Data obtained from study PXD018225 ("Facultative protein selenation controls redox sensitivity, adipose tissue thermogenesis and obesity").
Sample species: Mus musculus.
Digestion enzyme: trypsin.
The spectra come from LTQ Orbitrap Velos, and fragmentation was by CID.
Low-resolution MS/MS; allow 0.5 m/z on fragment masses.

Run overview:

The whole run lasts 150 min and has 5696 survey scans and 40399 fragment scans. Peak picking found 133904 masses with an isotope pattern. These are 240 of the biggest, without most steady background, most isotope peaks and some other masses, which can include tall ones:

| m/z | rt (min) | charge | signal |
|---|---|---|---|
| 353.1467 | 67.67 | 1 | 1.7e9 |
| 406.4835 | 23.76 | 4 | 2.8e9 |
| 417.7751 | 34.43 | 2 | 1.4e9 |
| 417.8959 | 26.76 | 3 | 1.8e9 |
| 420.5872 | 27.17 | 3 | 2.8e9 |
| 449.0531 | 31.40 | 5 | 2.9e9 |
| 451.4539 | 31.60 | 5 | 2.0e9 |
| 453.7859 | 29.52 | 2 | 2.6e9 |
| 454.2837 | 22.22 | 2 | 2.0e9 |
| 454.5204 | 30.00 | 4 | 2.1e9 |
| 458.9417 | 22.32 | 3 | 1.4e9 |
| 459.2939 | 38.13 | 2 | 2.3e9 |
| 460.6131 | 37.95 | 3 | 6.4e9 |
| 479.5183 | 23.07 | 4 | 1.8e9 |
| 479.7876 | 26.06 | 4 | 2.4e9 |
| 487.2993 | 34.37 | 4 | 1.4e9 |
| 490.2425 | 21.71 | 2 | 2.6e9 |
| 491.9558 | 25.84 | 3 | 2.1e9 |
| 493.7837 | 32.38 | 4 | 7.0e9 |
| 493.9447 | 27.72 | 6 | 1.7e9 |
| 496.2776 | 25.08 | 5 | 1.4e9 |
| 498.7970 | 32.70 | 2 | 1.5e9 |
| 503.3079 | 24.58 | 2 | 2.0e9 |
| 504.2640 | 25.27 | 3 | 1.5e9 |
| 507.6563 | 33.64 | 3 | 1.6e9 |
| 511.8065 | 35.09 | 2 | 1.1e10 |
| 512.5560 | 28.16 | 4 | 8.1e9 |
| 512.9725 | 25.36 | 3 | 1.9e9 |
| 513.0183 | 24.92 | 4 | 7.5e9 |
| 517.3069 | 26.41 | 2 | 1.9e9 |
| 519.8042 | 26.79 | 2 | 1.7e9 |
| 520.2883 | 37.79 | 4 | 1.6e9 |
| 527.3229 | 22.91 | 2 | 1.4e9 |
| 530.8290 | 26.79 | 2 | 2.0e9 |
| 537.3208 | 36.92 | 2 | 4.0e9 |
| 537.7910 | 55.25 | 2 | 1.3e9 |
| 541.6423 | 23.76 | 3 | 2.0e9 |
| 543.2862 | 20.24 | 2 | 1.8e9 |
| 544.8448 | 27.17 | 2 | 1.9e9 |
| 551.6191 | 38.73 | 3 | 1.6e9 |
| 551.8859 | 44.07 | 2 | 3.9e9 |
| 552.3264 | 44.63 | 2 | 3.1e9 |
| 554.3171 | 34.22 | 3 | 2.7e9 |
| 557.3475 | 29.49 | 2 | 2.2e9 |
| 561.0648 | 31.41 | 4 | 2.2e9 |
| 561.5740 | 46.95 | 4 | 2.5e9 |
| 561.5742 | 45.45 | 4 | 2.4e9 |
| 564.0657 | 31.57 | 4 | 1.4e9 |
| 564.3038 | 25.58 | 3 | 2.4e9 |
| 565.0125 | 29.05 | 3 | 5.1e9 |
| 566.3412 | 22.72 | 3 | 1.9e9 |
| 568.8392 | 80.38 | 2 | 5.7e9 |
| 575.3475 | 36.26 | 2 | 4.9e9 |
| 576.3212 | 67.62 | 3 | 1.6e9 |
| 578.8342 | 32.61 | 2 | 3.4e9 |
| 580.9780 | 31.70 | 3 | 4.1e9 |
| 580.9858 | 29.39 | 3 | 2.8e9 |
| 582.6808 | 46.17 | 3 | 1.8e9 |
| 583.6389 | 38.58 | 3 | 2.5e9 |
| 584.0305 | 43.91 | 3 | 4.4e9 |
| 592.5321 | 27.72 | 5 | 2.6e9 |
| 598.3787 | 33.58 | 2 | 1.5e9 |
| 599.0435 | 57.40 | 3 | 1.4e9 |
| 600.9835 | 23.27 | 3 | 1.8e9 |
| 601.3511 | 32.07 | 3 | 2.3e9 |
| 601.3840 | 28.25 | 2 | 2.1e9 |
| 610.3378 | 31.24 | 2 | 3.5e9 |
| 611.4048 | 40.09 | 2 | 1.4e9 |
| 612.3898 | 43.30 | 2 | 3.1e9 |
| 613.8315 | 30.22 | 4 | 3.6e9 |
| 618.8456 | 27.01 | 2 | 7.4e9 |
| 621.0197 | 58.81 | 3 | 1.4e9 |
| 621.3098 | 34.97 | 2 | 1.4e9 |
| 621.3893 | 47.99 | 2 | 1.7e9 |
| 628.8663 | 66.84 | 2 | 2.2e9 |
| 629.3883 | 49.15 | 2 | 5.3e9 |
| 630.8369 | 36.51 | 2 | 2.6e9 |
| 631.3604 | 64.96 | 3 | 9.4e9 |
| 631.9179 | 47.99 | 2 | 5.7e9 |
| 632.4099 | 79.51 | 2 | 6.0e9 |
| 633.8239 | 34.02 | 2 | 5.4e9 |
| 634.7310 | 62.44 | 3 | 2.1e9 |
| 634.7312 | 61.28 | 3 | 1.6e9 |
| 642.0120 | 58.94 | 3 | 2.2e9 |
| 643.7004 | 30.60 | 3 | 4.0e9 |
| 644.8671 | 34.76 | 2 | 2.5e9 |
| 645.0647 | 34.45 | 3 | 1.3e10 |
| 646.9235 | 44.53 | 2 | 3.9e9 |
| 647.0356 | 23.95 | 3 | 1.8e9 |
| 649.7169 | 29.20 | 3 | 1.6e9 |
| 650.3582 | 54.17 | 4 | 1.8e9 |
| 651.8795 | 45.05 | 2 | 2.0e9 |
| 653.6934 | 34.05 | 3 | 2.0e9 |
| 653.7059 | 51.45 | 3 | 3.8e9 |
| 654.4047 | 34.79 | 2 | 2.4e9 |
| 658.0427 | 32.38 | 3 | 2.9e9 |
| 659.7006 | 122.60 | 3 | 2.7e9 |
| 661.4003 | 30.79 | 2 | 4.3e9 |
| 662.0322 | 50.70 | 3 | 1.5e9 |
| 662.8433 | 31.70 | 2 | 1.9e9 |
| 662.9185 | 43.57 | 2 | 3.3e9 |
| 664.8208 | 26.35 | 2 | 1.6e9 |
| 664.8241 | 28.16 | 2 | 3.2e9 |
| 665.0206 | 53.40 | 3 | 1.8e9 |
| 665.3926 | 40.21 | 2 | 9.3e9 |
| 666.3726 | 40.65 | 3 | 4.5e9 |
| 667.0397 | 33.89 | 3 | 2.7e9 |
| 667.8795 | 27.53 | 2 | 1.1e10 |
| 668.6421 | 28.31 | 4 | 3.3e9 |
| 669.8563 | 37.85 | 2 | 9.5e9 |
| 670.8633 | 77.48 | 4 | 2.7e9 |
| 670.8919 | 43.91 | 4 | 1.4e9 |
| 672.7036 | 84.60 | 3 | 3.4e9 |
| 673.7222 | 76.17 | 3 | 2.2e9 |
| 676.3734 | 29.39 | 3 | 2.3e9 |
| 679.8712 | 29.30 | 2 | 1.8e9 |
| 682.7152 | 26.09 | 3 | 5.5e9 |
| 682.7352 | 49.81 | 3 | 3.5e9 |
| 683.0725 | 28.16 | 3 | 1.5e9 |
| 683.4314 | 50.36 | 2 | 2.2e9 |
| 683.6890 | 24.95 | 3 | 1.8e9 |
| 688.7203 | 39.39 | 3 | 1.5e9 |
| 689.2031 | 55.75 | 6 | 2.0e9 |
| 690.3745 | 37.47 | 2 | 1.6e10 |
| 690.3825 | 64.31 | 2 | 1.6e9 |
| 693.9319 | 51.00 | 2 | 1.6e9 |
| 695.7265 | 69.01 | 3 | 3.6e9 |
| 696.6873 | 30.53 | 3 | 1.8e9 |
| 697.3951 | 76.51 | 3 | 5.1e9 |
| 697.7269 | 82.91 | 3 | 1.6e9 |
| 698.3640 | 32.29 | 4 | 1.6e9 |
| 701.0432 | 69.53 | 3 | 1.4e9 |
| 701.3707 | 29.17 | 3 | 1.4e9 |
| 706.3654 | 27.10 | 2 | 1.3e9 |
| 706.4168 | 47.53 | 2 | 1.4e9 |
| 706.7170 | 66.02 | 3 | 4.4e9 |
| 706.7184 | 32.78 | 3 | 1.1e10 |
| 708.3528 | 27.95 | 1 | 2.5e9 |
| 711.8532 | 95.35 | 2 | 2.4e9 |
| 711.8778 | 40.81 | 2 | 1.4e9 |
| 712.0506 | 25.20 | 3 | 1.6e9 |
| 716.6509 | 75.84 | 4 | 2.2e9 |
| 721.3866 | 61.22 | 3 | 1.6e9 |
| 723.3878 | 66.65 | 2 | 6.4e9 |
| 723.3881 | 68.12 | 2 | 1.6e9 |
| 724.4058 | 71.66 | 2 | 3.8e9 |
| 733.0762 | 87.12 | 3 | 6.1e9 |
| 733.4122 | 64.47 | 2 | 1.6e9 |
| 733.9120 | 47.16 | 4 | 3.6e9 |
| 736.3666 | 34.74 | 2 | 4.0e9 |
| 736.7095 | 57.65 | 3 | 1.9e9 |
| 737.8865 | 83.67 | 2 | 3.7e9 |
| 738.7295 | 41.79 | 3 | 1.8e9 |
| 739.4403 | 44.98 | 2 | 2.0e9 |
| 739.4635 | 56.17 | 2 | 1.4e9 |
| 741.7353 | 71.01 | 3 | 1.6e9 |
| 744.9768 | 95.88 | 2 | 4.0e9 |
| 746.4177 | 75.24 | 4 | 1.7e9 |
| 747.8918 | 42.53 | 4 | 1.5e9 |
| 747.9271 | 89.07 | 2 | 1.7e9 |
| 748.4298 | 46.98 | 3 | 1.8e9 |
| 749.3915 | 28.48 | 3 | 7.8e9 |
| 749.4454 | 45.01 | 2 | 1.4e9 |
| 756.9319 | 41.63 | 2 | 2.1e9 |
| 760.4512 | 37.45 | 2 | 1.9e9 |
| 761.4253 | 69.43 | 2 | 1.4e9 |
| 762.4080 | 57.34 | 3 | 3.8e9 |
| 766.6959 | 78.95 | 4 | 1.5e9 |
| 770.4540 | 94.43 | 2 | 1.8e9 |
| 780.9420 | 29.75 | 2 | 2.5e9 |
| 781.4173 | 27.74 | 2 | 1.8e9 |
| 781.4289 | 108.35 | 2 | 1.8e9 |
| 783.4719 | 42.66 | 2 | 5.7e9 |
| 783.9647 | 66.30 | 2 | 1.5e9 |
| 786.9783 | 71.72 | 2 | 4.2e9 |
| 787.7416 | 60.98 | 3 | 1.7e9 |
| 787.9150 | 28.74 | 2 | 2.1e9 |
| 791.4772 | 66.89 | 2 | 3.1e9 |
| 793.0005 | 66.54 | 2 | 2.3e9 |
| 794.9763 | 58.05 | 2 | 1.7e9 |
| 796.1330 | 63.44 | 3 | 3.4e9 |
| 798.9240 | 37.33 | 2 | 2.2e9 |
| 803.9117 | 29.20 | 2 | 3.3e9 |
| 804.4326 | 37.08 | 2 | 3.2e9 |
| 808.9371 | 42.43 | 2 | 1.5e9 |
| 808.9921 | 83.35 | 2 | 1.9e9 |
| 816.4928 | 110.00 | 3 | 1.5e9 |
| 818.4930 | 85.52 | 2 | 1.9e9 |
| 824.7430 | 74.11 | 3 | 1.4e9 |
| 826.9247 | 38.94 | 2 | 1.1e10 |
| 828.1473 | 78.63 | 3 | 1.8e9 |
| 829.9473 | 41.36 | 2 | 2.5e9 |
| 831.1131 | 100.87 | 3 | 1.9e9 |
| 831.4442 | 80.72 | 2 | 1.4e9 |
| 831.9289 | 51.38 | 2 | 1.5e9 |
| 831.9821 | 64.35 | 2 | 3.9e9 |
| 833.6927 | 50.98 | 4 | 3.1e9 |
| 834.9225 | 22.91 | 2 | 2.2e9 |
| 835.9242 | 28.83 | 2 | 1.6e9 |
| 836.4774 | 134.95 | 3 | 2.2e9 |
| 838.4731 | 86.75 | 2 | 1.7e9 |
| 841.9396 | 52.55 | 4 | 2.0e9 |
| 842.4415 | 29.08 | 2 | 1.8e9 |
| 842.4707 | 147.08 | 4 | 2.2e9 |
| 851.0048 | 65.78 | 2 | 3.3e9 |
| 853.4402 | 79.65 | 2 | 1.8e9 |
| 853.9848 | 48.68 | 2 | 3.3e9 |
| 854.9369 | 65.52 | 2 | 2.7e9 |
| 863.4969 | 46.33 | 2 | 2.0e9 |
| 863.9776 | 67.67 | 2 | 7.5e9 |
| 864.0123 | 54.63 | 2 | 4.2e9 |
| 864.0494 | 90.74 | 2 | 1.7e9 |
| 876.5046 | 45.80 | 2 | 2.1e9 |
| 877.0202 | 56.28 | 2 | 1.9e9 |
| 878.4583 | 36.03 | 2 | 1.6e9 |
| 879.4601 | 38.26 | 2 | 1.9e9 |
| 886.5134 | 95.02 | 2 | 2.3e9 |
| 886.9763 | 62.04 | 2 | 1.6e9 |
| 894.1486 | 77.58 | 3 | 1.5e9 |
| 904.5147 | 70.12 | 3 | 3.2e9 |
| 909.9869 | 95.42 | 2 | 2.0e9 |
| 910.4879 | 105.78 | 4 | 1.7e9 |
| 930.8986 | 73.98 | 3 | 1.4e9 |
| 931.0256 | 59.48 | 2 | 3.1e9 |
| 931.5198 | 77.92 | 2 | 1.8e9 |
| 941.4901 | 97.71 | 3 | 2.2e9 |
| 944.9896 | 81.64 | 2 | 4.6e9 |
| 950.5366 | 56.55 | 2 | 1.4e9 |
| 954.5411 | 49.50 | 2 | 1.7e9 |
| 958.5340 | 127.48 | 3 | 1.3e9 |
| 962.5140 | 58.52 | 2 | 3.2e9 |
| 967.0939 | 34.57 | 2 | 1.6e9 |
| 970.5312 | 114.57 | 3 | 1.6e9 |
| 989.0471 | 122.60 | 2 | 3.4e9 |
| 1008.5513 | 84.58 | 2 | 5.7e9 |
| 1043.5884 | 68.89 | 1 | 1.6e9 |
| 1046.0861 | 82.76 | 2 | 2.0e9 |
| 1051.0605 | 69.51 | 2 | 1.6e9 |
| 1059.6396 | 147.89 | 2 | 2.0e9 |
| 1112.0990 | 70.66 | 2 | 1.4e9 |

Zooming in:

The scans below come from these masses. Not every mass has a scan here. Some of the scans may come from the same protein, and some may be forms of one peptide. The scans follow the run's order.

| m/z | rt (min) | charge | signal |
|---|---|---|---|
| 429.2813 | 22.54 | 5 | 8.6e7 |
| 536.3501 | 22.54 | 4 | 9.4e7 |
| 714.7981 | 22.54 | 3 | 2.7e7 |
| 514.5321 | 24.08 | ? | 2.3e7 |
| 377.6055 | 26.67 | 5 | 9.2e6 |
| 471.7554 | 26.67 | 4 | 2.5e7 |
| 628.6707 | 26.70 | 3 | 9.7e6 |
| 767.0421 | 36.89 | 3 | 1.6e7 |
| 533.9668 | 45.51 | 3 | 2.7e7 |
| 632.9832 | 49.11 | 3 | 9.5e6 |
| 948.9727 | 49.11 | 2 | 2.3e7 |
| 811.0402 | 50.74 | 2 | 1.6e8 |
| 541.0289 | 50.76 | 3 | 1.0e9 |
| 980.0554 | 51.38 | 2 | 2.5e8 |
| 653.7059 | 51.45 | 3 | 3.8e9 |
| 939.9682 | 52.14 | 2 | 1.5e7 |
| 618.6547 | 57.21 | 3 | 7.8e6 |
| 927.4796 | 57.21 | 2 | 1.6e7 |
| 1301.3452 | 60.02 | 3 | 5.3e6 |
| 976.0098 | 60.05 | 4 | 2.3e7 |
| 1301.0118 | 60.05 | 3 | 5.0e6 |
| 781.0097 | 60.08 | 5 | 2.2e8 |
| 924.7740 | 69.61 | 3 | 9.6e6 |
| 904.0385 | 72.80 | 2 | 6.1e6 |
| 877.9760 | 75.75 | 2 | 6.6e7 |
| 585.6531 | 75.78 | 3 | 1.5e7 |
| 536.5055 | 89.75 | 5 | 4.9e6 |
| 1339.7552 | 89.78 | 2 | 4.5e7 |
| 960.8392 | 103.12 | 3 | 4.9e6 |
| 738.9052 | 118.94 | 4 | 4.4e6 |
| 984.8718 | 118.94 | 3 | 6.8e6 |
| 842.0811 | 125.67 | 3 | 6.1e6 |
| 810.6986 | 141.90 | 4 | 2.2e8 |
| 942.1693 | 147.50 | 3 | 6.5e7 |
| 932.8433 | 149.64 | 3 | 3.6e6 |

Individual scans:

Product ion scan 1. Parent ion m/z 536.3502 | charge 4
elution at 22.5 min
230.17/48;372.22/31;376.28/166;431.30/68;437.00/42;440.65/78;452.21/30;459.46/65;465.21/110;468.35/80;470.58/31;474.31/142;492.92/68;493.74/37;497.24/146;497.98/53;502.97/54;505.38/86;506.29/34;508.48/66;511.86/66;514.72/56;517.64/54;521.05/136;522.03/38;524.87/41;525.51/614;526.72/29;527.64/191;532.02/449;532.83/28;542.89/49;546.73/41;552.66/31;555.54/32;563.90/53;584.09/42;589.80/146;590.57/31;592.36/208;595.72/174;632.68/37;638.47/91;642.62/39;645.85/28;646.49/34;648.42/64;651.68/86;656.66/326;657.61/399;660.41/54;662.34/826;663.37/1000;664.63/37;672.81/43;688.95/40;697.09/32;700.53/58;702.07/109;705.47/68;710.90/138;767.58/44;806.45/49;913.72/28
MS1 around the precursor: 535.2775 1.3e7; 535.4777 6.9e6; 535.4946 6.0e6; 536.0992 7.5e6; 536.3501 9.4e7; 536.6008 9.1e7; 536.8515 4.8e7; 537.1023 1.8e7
First choice: [+229.1629]-K[+229.1629]RLNRPLTLSEK[+229.1629]
Probability: 99%
Source protein: Aconitate hydratase, mitochondrial (Aco2, Q99KI0)
Labelled peaks: 376.28 y1; 505.38 y2; 506.29 y2+i; 532.02 precursor-18^4; 589.80 b11^3; 592.36 y3; 700.53 y10^2; 705.47 y4; 710.90 b8-18^2 or b8-17^2; 806.45 y5

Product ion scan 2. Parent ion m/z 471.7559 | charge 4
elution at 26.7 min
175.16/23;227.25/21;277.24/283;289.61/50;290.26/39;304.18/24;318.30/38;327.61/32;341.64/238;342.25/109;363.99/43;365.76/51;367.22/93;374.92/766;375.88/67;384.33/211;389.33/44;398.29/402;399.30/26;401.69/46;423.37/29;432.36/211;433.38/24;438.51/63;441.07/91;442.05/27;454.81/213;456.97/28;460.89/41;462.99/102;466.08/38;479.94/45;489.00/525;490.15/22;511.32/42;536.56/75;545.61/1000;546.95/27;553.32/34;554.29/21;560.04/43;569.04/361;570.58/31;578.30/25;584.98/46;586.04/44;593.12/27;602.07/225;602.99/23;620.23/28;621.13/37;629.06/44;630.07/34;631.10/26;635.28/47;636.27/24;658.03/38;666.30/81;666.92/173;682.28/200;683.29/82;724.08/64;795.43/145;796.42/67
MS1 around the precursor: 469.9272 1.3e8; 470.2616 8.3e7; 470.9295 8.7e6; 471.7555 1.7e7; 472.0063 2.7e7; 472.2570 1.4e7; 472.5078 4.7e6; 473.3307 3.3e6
First choice: [+229.1629]-HADEILLDLGHHER
Probability: 99%
Source protein: Alpha-(1,6)-fucosyltransferase (Fut8, Q9WTS2)
Labelled peaks: 175.16 y1; 277.24 b3^2; 304.18 y2; 341.64 b4^2; 367.22 b1; 374.92 y6^2; 398.29 b5^2; 432.36 y7^2; 441.07 y3; 442.05 y3+i; 454.81 b6^2; 489.00 y8^2; 511.32 b7^2; 545.61 y9^2; 553.32 b3; 569.04 b8^2; 578.30 y4; 602.07 y10^2; 635.28 y5; 636.27 y5+i; 666.30 y11^2; 682.28 b4; 683.29 b4+i; 795.43 b5; 796.42 b5+i

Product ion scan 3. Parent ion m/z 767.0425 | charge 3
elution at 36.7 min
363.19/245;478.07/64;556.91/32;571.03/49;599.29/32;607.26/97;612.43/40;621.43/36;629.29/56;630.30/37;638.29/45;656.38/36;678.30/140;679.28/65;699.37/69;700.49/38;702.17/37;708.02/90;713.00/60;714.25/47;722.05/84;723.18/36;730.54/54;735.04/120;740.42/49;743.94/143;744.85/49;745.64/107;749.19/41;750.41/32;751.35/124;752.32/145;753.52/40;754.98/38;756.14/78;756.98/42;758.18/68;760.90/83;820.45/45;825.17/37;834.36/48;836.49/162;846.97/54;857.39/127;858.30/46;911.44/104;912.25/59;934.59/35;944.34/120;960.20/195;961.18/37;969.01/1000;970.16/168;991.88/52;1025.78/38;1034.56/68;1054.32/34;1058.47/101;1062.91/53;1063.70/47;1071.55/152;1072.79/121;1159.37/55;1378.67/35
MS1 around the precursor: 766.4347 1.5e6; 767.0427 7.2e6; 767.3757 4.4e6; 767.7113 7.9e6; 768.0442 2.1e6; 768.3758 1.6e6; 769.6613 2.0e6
First choice: [+229.1629]-RVGLIGSC[+125.0477]TNSSYEDMGR
Probability: 99%
Source protein: Aconitate hydratase, mitochondrial (Aco2, Q99KI0)
Labelled peaks: 363.19 y3; 607.26 y5; 621.43 b9^2; 678.30 b10^2; 722.05 b11^2; 752.32 y6-18; 753.52 y6-18+i; 846.97 b13^2; 857.39 y7; 858.30 y7+i; 911.44 b14^2; 944.34 y8; 960.20 b15-18^2; 969.01 b15^2; 1034.56 b16^2; 1058.47 y9; 1062.91 b17^2

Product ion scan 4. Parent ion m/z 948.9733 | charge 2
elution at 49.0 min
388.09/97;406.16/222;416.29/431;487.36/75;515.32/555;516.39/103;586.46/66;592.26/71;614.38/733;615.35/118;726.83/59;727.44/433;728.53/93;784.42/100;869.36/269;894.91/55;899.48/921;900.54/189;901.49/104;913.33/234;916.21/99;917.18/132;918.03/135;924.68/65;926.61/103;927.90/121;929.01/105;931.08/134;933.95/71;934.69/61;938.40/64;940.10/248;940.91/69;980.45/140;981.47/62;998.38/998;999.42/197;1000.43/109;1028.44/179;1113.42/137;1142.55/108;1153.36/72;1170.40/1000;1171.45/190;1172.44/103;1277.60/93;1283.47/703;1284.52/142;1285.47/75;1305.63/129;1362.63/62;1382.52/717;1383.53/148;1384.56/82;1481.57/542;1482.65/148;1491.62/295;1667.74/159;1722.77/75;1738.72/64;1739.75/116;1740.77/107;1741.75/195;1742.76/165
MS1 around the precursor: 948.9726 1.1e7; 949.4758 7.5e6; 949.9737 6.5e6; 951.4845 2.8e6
First choice: [+229.1629]-WVVIGDENYGEGSSR
Probability: 99%
Source protein: Aconitate hydratase, mitochondrial (Aco2, Q99KI0)
Labelled peaks: 388.09 y4-18 or a1; 406.16 y4; 416.29 b1; 487.36 a2; 515.32 b2; 516.39 b2+i; 586.46 a3; 592.26 y6; 614.38 b3; 615.35 b3+i; 727.44 b4; 728.53 b4+i; 784.42 b5; 869.36 y8; 899.48 b6; 900.54 b6+i; 940.10 precursor-18^2; 980.45 y9-18; 981.47 y9-18+i; 998.38 y9; 999.42 y9+i; 1028.44 b7; 1113.42 y10; 1142.55 b8; 1153.36 y11-17; 1170.40 y11; 1171.45 y11+i; 1277.60 a9; 1283.47 y12; 1284.52 y12+i; 1305.63 b9; 1362.63 b10; 1382.52 y13; 1383.53 y13+i; 1481.57 y14; 1482.65 y14+i; 1491.62 b11; 1722.77 b14

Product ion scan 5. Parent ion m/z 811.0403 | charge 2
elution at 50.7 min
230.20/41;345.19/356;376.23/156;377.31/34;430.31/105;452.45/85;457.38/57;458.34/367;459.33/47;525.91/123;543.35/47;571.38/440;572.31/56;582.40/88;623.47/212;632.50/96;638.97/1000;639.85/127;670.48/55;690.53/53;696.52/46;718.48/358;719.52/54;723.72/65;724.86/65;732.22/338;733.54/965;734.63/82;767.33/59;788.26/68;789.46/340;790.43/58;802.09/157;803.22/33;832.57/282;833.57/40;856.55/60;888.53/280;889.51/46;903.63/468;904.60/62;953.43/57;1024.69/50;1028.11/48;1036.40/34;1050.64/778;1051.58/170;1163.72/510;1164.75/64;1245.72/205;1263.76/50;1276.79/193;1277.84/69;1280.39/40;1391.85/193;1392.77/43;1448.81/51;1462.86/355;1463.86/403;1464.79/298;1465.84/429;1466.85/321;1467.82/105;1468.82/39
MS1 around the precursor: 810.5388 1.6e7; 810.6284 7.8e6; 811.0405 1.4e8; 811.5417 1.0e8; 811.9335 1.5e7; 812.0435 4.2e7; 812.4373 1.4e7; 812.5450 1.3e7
First choice: [+229.1629]-DIIFAVK[+229.1629]K[+229.1629]
Probability: 99%
Source protein: Pyruvate dehydrogenase E1 component subunit beta, mitochondrial (Pdhb, Q9D051)
Labelled peaks: 345.19 b1; 376.23 y1; 377.31 y1+i; 430.31 a2; 452.45 y4^2; 458.34 b2; 459.33 b2+i; 525.91 y5^2; 543.35 a3; 571.38 b3; 572.31 b3+i; 582.40 y6^2; 623.47 b7^2; 638.97 y7^2; 718.48 b4; 719.52 b4+i; 733.54 y2; 734.63 y2+i; 789.46 b5; 790.43 b5+i; 802.09 precursor-18^2; 832.57 y3; 833.57 y3+i; 888.53 b6; 889.51 b6+i; 903.63 y4; 904.60 y4+i; 1050.64 y5; 1051.58 y5+i; 1163.72 y6; 1164.75 y6+i; 1245.72 b7; 1276.79 y7; 1277.84 y7+i

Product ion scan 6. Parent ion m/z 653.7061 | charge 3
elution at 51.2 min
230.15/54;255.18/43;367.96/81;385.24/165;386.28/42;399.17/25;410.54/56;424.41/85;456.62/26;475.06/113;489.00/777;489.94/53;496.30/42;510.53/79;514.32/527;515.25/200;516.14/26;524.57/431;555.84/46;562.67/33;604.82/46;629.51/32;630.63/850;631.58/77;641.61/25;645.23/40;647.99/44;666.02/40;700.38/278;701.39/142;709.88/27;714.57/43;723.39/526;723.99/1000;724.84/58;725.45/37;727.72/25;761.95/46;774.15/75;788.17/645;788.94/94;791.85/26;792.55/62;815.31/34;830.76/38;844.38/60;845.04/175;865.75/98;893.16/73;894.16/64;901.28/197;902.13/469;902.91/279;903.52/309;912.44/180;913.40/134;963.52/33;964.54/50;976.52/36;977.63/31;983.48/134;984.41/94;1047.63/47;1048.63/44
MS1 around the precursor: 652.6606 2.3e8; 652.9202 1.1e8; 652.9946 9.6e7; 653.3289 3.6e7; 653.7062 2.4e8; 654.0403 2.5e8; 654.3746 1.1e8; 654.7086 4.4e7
First choice: [+229.1629]-FK[+229.1629]LEAPDADELPR
Probability: 99%
Source protein: Aconitate hydratase, mitochondrial (Aco2, Q99KI0)
Labelled peaks: 255.18 y2-17; 367.96 b2^2; 385.24 y3; 386.28 y3+i; 424.41 b3^2; 489.00 b4^2; 496.30 y4-18; 514.32 y4; 515.25 y4+i; 524.57 b5^2; 630.63 b7^2; 666.02 b8^2; 700.38 y6; 701.39 y6+i; 723.39 b9^2; 788.17 b10^2; 791.85 y12^2; 815.31 y7; 893.16 b12^2; 912.44 y8; 913.40 y8+i; 983.48 y9; 984.41 y9+i; 1047.63 b5

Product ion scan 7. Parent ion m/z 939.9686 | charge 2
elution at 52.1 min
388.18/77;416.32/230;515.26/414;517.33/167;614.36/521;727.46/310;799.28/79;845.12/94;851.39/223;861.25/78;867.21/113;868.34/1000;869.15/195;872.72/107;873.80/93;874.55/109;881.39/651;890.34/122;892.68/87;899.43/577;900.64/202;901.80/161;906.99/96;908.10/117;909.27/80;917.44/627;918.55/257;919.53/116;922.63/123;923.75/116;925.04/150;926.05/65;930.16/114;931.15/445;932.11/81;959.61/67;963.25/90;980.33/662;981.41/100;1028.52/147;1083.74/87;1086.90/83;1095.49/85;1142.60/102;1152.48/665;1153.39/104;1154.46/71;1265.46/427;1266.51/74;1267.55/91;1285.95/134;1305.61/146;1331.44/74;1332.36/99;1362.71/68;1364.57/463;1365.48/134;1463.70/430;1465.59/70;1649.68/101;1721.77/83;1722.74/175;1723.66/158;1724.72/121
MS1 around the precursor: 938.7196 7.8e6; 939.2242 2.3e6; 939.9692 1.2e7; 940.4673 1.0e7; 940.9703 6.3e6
First choice: [+229.1629]-WVVIGDENYGEGS[-18.0106]SR
Probability: 40%
Runners-up: [+229.1629]-WVVIGDENYGEGSS[-18.0106]R (prob. 40%); [+229.1629]-WVVIGDENYGE[-18.0106]GSSR (prob. 10%)
The site of the modification is ambiguous.
Source protein: Aconitate hydratase, mitochondrial (Aco2, Q99KI0)
Labelled peaks (top candidate): 416.32 b1; 515.26 b2; 517.33 y5; 614.36 b3; 727.46 b4; 851.39 y8; 881.39 b6-18; 899.43 b6; 931.15 precursor-18^2; 963.25 y9-17; 980.33 y9; 981.41 y9+i; 1028.52 b7; 1095.49 y10; 1142.60 b8; 1152.48 y11; 1153.39 y11+i; 1265.46 y12; 1266.51 y12+i; 1305.61 b9; 1362.71 b10; 1364.57 y13; 1365.48 y13+i; 1463.70 y14

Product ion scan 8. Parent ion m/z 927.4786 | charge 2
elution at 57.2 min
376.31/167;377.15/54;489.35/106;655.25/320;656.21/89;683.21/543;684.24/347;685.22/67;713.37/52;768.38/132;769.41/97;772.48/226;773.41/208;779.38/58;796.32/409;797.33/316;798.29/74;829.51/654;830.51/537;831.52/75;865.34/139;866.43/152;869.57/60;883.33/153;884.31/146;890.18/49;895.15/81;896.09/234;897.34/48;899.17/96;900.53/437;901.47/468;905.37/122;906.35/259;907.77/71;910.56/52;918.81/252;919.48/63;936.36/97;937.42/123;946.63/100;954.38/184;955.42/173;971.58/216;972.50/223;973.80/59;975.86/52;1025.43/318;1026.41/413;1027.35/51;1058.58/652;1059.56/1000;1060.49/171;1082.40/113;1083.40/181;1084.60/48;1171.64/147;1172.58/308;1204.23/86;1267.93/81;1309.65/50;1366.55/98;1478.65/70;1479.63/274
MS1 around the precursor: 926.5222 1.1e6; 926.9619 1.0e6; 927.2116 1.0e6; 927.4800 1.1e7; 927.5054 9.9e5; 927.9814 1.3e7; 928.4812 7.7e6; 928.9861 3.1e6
First choice: C[+125.0477]TTDHISAAGPWLK[+229.1629]
Probability: 99%
Source protein: Aconitate hydratase, mitochondrial (Aco2, Q99KI0)
Labelled peaks: 376.31 y1; 377.15 y1+i; 489.35 y2; 655.25 a5 or y10^2; 683.21 b5; 768.38 a6; 772.48 y4; 779.38 b6-17; 796.32 b6; 829.51 y5; 865.34 b7-18; 883.33 b7; 900.53 y6; 936.36 b8-18; 954.38 b8; 971.58 y7; 1025.43 b9; 1058.58 y8; 1082.40 b10; 1171.64 y9; 1478.65 b13

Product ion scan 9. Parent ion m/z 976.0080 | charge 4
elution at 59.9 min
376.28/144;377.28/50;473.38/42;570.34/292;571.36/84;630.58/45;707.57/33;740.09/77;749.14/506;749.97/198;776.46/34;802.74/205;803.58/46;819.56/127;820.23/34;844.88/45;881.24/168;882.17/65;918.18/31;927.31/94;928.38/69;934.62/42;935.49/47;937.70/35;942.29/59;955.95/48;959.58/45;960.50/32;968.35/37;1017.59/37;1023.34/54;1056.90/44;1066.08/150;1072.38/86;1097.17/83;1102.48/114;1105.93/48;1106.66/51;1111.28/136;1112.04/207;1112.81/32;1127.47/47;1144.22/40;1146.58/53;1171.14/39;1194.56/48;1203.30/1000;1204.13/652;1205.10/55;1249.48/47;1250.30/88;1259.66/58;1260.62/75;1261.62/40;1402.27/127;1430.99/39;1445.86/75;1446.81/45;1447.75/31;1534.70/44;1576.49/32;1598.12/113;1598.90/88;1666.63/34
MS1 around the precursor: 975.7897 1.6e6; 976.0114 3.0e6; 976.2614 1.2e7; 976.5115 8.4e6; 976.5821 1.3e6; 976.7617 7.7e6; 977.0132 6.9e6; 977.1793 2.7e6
First choice: [+229.1629]-FK[+229.1629]LEAPDADELPRSDFDPGQDTYQHPPK[+229.1629]
Probability: 99%
Source protein: Aconitate hydratase, mitochondrial (Aco2, Q99KI0)
Labelled peaks: 376.28 y1; 473.38 y2; 570.34 y3; 571.36 y3+i; 630.58 b7^2; 707.57 y4; 749.14 y11^2; 802.74 b17^3; 819.56 a3 or y19^3; 937.70 y14^2; 959.58 b4-17; 960.50 b4-17+i; 1072.38 b15^2; 1111.28 b25^3; 1203.30 b17^2; 1259.66 b7; 1445.86 b9; 1446.81 b9+i; 1598.12 b24^2

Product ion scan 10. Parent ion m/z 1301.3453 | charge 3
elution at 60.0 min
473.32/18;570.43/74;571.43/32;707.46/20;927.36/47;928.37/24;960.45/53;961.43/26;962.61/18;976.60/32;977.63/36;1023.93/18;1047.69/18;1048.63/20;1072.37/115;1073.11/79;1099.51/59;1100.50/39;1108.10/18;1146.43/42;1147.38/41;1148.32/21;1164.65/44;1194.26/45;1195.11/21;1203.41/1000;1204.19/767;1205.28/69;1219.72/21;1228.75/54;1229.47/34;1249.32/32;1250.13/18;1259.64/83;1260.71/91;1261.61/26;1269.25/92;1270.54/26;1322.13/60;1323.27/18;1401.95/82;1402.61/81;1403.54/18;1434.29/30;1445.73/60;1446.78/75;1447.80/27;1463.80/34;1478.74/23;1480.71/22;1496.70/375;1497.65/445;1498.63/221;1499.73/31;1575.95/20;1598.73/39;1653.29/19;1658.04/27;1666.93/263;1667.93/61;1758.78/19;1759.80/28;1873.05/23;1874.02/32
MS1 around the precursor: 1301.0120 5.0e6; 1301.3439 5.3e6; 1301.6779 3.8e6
First choice: [+229.1629]-FK[+229.1629]LEAPDADELPRSDFDPGQ[+0.9840]DTYQHPPK[+229.1629]
Probability: 45%
Runners-up: [+229.1629]-FK[+229.1629]LEAPDADELPRSDFDPGQDTYQ[+0.9840]HPPK[+229.1629] (prob. 30%); [+229.1629]-FK[+229.1629]LEAPDADELPR[+0.9840]SDFDPGQDTYQHPPK[+229.1629] (prob. 5%)
The site of the modification is ambiguous.
Source protein: Aconitate hydratase, mitochondrial (Aco2, Q99KI0), if the peptide is right
Labelled peaks (top candidate): 473.32 y2; 570.43 y3; 571.43 y3+i; 976.60 b4; 1072.37 b15^2; 1099.51 y7; 1100.50 y7+i; 1164.65 y18^2; 1203.41 b17^2; 1229.47 y19^2; 1259.64 b7; 1322.13 y21^2; 1401.95 b21^2; 1445.73 b9; 1463.80 y24^2; 1480.71 y11-17; 1497.65 y11; 1498.63 y11+i; 1598.73 b24^2; 1666.93 b25^2; 1759.80 y13

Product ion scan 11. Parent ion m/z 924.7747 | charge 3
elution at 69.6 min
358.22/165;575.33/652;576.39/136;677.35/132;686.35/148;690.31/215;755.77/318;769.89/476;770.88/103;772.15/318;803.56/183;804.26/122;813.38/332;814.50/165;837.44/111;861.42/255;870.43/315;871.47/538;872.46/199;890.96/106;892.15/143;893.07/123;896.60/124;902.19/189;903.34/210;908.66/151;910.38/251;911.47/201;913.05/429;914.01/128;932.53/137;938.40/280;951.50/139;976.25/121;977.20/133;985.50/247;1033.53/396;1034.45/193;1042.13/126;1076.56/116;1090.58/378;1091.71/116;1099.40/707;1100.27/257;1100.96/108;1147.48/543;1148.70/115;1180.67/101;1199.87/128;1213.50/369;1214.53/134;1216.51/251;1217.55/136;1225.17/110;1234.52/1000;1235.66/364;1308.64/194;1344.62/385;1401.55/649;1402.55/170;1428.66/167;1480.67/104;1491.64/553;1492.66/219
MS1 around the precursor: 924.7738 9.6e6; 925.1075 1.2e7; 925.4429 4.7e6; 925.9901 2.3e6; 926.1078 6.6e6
First choice: [+229.1629]-NSC[+125.0477]IVC[+125.0477]NMGHSNTEIDVTSLR
Probability: 99%
Source protein: S-adenosylhomocysteine hydrolase-like protein 1 (Ahcyl1, Q80SW1)
Labelled peaks: 358.22 y3-17; 575.33 y5; 576.39 y5+i; 686.35 y12^2; 690.31 y6; 769.89 b10^2; 772.15 b4; 803.56 y7; 813.38 b11^2; 837.44 y15^2; 861.42 b12-18^2; 870.43 b12^2; 871.47 b5; 872.46 b5+i; 932.53 y8; 951.50 y16^2; 985.50 b14^2; 1033.53 y9; 1034.45 y9+i; 1042.13 b15^2; 1090.58 b16-18^2; 1099.40 b6 or b16^2; 1147.48 y10; 1199.87 b18^2; 1213.50 b7; 1214.53 b7+i; 1234.52 y11; 1235.66 y11+i; 1344.62 b8; 1401.55 b9; 1402.55 b9+i; 1428.66 y13

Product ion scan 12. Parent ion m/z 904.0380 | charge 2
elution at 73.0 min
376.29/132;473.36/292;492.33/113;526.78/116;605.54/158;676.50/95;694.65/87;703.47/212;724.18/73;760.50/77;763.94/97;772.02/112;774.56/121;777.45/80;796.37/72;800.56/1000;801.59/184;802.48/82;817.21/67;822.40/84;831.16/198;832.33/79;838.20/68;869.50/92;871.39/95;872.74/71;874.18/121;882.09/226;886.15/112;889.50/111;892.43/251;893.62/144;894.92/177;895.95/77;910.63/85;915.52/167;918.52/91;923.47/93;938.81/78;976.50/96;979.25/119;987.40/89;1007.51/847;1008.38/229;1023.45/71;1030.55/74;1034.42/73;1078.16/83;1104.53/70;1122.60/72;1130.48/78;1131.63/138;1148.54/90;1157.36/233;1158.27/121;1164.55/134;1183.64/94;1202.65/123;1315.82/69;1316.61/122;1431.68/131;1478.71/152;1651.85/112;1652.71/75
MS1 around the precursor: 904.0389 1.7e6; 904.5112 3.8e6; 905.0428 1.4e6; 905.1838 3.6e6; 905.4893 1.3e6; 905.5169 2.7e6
First choice: [+229.1629]-VYLATDDPTLLK[+229.1629]
Probability: 99%
Source protein: Alpha-(1,6)-fucosyltransferase (Fut8, Q9WTS2)
Labelled peaks: 376.29 y1; 492.33 b2; 676.50 b4; 703.47 y4; 760.50 b5-17; 777.45 b5; 800.56 y5; 801.59 y5+i; 892.43 b6; 893.62 b6+i; 894.92 precursor-18^2; 915.52 y6; 1007.51 b7; 1008.38 b7+i; 1030.55 y7; 1104.53 b8; 1131.63 y8; 1202.65 y9; 1315.82 y10; 1431.68 b11; 1478.71 y11

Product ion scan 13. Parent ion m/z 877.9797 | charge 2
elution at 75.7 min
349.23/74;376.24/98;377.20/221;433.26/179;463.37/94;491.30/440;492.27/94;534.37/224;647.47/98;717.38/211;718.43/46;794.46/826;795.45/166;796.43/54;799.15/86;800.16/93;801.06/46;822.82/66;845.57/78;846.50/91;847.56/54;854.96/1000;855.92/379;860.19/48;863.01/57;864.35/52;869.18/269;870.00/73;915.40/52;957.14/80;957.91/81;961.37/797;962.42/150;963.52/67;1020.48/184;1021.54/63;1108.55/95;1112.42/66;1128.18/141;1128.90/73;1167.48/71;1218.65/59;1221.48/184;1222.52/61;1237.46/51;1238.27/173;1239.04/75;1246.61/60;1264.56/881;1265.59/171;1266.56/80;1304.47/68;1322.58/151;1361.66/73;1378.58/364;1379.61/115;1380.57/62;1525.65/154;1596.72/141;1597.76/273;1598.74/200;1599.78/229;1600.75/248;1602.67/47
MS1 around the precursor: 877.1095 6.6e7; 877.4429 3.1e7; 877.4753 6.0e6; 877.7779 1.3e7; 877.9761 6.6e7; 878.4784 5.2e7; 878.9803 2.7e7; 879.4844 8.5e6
First choice: [+229.1629]-FNPET[+27.9949]DFLTGK[+229.1629]
Probability: 90%
Source protein: Aconitate hydratase, mitochondrial (Aco2, Q99KI0)
Labelled peaks: 349.23 a1; 376.24 y1; 377.20 b1; 433.26 y2; 463.37 a2; 491.30 b2; 492.27 b2+i; 534.37 y3; 647.47 y4; 717.38 b4; 718.43 b4+i; 794.46 y5; 795.45 y5+i; 846.50 b5; 847.56 b5+i; 869.18 precursor-18^2; 961.37 b6; 962.42 b6+i; 1020.48 y7-18; 1108.55 b7; 1167.48 y8; 1221.48 b8; 1222.52 b8+i; 1246.61 y9-18; 1264.56 y9; 1265.59 y9+i; 1304.47 b9-18; 1322.58 b9; 1378.58 y10

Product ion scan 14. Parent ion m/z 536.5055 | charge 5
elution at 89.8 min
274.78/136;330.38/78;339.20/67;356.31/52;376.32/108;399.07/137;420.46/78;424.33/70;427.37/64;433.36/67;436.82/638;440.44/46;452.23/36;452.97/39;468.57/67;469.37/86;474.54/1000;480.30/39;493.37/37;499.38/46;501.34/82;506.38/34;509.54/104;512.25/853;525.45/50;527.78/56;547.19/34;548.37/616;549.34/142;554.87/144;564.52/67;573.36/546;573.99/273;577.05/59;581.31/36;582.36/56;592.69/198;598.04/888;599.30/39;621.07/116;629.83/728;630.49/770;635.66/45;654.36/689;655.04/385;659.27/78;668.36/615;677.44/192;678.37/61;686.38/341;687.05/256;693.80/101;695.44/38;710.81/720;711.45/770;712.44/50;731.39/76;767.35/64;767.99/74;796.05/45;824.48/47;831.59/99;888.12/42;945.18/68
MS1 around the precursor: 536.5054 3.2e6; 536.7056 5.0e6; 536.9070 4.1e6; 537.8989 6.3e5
First choice: [+229.1629]-GHLDNISNNLLIGAINIEN[+0.9840]GK[+229.1629]
Probability: 98%
Source protein: Aconitate hydratase, mitochondrial (Aco2, Q99KI0)
Labelled peaks: 274.78 y3^2; 376.32 y1; 424.33 b2; 433.36 y2; 509.54 y7^2 or a3; 548.37 y3; 549.34 y3+i; 573.36 y9^2; 598.04 b9^2; 621.07 y10-18^2; 629.83 y10^2; 654.36 b10^2; 677.44 y4; 678.37 y4+i; 686.38 y11^2; 710.81 b11^2; 796.05 b13^2; 831.59 b14^2; 888.12 b15^2; 945.18 b16^2

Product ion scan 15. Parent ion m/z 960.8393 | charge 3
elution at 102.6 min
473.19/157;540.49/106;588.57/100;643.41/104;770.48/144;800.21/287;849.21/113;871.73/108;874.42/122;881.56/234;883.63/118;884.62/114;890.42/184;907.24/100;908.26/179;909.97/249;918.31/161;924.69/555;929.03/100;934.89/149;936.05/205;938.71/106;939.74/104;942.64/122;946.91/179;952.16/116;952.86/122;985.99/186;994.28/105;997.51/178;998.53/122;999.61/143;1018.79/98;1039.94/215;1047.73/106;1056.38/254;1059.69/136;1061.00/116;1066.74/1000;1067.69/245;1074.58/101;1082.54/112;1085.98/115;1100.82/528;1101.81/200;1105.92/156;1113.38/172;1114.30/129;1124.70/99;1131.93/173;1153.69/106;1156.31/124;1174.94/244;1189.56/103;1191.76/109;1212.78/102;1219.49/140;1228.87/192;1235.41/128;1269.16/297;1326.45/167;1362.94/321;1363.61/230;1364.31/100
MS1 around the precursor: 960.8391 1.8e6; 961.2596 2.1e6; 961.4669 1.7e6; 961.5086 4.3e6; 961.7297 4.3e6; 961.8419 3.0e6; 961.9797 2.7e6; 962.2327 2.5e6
First choice: [+229.1629]-DVGGIVLANAC[+125.0477]GPC[+125.0477]IGQWDRK[+229.1629]
Probability: 90%
Source protein: Aconitate hydratase, mitochondrial (Aco2, Q99KI0)
Labelled peaks: 770.48 b6; 871.73 y11^2; 883.63 b7; 907.24 y12^2; 999.61 y14^2; 1056.38 y15^2; 1105.92 y16^2; 1219.49 y19^2

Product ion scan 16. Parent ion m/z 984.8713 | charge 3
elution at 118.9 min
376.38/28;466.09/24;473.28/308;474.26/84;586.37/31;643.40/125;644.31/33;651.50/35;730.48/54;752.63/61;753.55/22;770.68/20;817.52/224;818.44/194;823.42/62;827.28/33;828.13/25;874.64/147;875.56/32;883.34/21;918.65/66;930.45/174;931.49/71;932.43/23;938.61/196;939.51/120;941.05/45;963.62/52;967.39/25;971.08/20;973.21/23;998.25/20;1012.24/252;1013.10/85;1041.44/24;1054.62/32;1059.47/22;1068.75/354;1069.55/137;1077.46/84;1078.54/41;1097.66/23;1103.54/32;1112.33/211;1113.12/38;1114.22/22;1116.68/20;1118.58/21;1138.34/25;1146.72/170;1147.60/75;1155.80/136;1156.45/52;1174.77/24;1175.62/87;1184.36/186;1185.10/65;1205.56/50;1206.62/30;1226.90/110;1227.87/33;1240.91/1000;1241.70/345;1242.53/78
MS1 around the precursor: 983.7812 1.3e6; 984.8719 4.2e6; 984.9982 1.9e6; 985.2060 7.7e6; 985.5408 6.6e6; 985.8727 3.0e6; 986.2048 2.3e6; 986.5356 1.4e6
First choice: [+229.1629]-RVAMQDATAQMAMLQFISSGLPK[+229.1629]
Probability: 99%
Source protein: Aconitate hydratase, mitochondrial (Aco2, Q99KI0)
Labelled peaks: 473.28 y2; 474.26 y2+i; 586.37 y3; 643.40 y4; 644.31 y4+i; 730.48 y5; 817.52 y6; 874.64 b14^2; 930.45 b6 or y7; 938.61 b15^2; 1012.24 y17^2 or b16^2; 1068.75 b17^2; 1112.33 b18^2; 1146.72 b19-18^2; 1155.80 b19^2; 1184.36 b20^2; 1240.91 b21^2

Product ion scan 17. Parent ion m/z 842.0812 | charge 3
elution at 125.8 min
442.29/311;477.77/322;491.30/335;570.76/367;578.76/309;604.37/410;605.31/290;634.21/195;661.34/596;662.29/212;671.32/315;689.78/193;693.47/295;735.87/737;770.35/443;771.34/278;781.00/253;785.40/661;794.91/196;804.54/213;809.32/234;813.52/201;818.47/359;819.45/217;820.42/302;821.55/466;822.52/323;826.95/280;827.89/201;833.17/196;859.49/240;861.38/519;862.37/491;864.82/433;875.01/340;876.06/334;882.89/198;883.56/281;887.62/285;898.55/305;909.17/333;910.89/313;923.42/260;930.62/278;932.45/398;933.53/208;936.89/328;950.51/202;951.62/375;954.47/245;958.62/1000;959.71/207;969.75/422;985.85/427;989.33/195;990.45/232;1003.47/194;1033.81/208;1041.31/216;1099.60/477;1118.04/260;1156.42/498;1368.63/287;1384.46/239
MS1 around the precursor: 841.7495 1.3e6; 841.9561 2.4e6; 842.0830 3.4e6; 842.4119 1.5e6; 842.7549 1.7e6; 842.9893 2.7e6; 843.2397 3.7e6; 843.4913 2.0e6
Against scan 15, the neutral mass is about 356.27 Da lighter. Recurring here: that scan's b6 and b7. Moved by the same mass, divided by the ion's charge: scan 15's y14^2 to 821.55 (y13^2 here), y19^2 to 1041.31 (y18^2 here).
First choice: [+229.1629]-DVGGIVLAN[+0.9840]AC[+125.0477]GPC[+125.0477]IGQWDR
Probability: 95%
Source protein: Aconitate hydratase, mitochondrial (Aco2, Q99KI0)
Labelled peaks: 570.76 b10^2; 604.37 y4; 661.34 y5; 662.29 y5+i; 671.32 b5; 770.35 b6; 771.34 b6+i; 821.55 y13^2; 883.56 b7; 932.45 b15^2; 954.47 b8; 1041.31 y18^2; 1099.60 y8; 1118.04 b18^2; 1156.42 y9; 1368.63 b11; 1384.46 y10

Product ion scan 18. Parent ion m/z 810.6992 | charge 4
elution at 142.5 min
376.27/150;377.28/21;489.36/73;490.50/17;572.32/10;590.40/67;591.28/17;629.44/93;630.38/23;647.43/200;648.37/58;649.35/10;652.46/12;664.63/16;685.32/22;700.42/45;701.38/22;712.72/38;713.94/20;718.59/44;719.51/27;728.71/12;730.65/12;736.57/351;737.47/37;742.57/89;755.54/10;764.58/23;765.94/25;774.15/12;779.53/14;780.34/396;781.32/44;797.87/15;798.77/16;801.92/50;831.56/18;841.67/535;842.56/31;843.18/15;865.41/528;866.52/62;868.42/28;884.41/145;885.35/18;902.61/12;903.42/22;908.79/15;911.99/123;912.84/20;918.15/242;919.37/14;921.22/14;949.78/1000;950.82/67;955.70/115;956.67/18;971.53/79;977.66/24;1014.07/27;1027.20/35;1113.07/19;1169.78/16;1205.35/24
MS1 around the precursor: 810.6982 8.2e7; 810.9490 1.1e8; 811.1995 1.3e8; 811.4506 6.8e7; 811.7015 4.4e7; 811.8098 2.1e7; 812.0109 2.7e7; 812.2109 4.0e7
First choice: [+229.1629]-N[+0.9840]DANPETHAFVTSPEIVTALAIAGTLK[+229.1629]
Probability: 45%
Runners-up: [+229.1629]-NDAN[+0.9840]PETHAFVTSPEIVTALAIAGTLK[+229.1629] (prob. 35%)
The site of the modification is ambiguous.
Source protein: Aconitate hydratase, mitochondrial (Aco2, Q99KI0)
Labelled peaks (top candidate): 376.27 y1; 377.28 y1+i; 489.36 y2; 490.50 y2+i; 590.40 y3; 591.28 y3+i; 629.44 y4-18; 647.43 y4; 648.37 y4+i; 718.59 y5; 719.51 y5+i; 911.99 b15-18^2; 977.66 b16^2; 1027.20 b17^2; 1205.35 b21^2

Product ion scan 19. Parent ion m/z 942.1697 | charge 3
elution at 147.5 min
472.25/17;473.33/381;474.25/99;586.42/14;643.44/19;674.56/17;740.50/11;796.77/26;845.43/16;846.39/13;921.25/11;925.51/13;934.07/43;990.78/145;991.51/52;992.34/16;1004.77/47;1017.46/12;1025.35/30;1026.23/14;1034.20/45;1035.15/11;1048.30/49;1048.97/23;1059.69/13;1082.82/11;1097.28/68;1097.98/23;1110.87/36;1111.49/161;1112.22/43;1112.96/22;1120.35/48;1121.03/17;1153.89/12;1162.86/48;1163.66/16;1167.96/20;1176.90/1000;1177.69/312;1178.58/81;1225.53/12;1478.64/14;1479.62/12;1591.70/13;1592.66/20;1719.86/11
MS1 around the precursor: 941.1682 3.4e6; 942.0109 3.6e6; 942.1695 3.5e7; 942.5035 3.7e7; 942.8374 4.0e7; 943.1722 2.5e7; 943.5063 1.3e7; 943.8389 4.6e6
First choice: [+229.1629]-VAMQDATAQMAMLQFISS[+27.9949]GLPK[+229.1629]
Probability: 30%
Runners-up: [+229.1629]-VAMQDATAQMAMLQFIS[+27.9949]SGLPK[+229.1629] (prob. 5%)
The site of the modification is ambiguous.
Source protein: Aconitate hydratase, mitochondrial (Aco2, Q99KI0), if the peptide is right
Labelled peaks (top candidate): 473.33 y2; 474.25 y2+i; 796.77 b13^2; 934.07 b15^2; 990.78 y16^2 or b16^2; 1034.20 b17^2; 1111.49 b19-18^2 or b19-17^2; 1120.35 b19^2; 1176.90 b20^2; 1719.86 b14

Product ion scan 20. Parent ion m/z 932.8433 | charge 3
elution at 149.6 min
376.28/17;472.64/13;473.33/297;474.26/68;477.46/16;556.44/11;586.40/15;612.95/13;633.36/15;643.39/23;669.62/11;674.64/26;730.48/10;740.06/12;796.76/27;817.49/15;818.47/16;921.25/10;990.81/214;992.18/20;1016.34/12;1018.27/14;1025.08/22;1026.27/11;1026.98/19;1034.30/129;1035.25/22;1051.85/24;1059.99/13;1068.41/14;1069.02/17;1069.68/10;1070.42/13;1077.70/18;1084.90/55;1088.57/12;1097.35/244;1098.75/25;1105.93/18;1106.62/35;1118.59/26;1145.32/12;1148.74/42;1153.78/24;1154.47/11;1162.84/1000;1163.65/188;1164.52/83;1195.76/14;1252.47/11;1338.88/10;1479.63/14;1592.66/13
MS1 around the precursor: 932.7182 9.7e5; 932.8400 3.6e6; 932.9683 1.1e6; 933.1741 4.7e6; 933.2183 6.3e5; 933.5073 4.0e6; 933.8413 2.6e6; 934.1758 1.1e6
Relative to scan 16, the neutral mass is about 156.08 Da lighter. Shared peaks include that scan's y2 and y4. Moved by the same mass, divided by the ion's charge: that scan's b14^2 to 796.76 (b13^2 here), b17^2 to 990.81 (b16^2 here), b18^2 to 1034.30 (b17^2 here), b21^2 to 1162.84 (b20^2 here).
First choice: [+229.1629]-VAMQDATAQMAMLQFISSGLPK[+229.1629]
Probability: 90%
Source protein: Aconitate hydratase, mitochondrial (Aco2, Q99KI0)
Labelled peaks: 473.33 y2; 474.26 y2+i; 643.39 y4; 674.64 b11^2; 796.76 b13^2; 990.81 b16^2; 1025.08 b17-18^2; 1034.30 b17^2; 1097.35 b19-18^2; 1153.78 b20-18^2; 1162.84 b20^2

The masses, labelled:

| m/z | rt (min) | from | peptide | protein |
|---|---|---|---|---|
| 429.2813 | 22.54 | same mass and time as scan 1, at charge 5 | [+229.1629]-K[+229.1629]RLNRPLTLSEK[+229.1629] | Aco2 |
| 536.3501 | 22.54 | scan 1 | [+229.1629]-K[+229.1629]RLNRPLTLSEK[+229.1629] | Aco2 |
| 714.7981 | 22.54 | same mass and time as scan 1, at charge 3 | [+229.1629]-K[+229.1629]RLNRPLTLSEK[+229.1629] | Aco2 |
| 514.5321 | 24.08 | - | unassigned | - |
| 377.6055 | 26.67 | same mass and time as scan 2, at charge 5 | [+229.1629]-HADEILLDLGHHER | Fut8 |
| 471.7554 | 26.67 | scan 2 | [+229.1629]-HADEILLDLGHHER | Fut8 |
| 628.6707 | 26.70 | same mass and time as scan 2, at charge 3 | [+229.1629]-HADEILLDLGHHER | Fut8 |
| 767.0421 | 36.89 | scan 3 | [+229.1629]-RVGLIGSC[+125.0477]TNSSYEDMGR | Aco2 |
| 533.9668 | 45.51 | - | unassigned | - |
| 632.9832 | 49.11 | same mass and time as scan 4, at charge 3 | [+229.1629]-WVVIGDENYGEGSSR | Aco2 |
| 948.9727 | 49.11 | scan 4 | [+229.1629]-WVVIGDENYGEGSSR | Aco2 |
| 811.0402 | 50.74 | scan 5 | [+229.1629]-DIIFAVK[+229.1629]K[+229.1629] | Pdhb |
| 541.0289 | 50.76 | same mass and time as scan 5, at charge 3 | [+229.1629]-DIIFAVK[+229.1629]K[+229.1629] | Pdhb |
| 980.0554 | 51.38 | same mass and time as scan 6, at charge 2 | [+229.1629]-FK[+229.1629]LEAPDADELPR | Aco2 |
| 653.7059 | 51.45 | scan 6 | [+229.1629]-FK[+229.1629]LEAPDADELPR | Aco2 |
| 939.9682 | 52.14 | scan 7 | [+229.1629]-WVVIGDENYGEGS[-18.0106]SR (site uncertain) | Aco2 |
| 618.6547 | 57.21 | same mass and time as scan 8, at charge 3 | C[+125.0477]TTDHISAAGPWLK[+229.1629] | Aco2 |
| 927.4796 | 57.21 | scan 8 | C[+125.0477]TTDHISAAGPWLK[+229.1629] | Aco2 |
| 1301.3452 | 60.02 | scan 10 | [+229.1629]-FK[+229.1629]LEAPDADELPRSDFDPGQ[+0.9840]DTYQHPPK[+229.1629] (only a guess) | Aco2, if the peptide is right |
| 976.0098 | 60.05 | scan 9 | [+229.1629]-FK[+229.1629]LEAPDADELPRSDFDPGQDTYQHPPK[+229.1629] | Aco2 |
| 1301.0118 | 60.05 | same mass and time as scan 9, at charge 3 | [+229.1629]-FK[+229.1629]LEAPDADELPRSDFDPGQDTYQHPPK[+229.1629] | Aco2 |
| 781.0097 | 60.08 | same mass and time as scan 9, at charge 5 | [+229.1629]-FK[+229.1629]LEAPDADELPRSDFDPGQDTYQHPPK[+229.1629] | Aco2 |
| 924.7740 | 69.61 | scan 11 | [+229.1629]-NSC[+125.0477]IVC[+125.0477]NMGHSNTEIDVTSLR | Ahcyl1 |
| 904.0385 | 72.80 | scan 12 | [+229.1629]-VYLATDDPTLLK[+229.1629] | Fut8 |
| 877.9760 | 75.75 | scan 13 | [+229.1629]-FNPET[+27.9949]DFLTGK[+229.1629] | Aco2 |
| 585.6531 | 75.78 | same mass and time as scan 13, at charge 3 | [+229.1629]-FNPET[+27.9949]DFLTGK[+229.1629] | Aco2 |
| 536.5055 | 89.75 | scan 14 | [+229.1629]-GHLDNISNNLLIGAINIEN[+0.9840]GK[+229.1629] | Aco2 |
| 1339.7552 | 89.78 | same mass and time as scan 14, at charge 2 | [+229.1629]-GHLDNISNNLLIGAINIEN[+0.9840]GK[+229.1629] | Aco2 |
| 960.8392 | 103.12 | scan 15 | [+229.1629]-DVGGIVLANAC[+125.0477]GPC[+125.0477]IGQWDRK[+229.1629] | Aco2 |
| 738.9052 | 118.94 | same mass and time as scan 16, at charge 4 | [+229.1629]-RVAMQDATAQMAMLQFISSGLPK[+229.1629] | Aco2 |
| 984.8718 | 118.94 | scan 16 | [+229.1629]-RVAMQDATAQMAMLQFISSGLPK[+229.1629] | Aco2 |
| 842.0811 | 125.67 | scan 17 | [+229.1629]-DVGGIVLAN[+0.9840]AC[+125.0477]GPC[+125.0477]IGQWDR | Aco2 |
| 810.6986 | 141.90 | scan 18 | [+229.1629]-N[+0.9840]DANPETHAFVTSPEIVTALAIAGTLK[+229.1629] (site uncertain) | Aco2 |
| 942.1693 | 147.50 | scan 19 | [+229.1629]-VAMQDATAQMAMLQFISS[+27.9949]GLPK[+229.1629] (only a guess) | Aco2, if the peptide is right |
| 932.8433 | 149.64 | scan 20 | [+229.1629]-VAMQDATAQMAMLQFISSGLPK[+229.1629] | Aco2 |

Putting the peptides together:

- Scans 1, 3, 4, 6, 7, 8, 9, 13, 14, 15, 16, 17, 18 and 20: 13 peptides of Aconitate hydratase, mitochondrial (Aco2, Q99KI0). These scans cover residues 57-68, 95-117, 378-395, 438-458, 480-517, 522-549, 592-605, 608-628 and 657-671 of its 780 residues. Scans 10 and 19 may belong here too.
- Scans 2 and 12: 2 peptides of Alpha-(1,6)-fucosyltransferase (Fut8, Q9WTS2). These scans cover residues 148-161 and 404-415 of its 575 residues.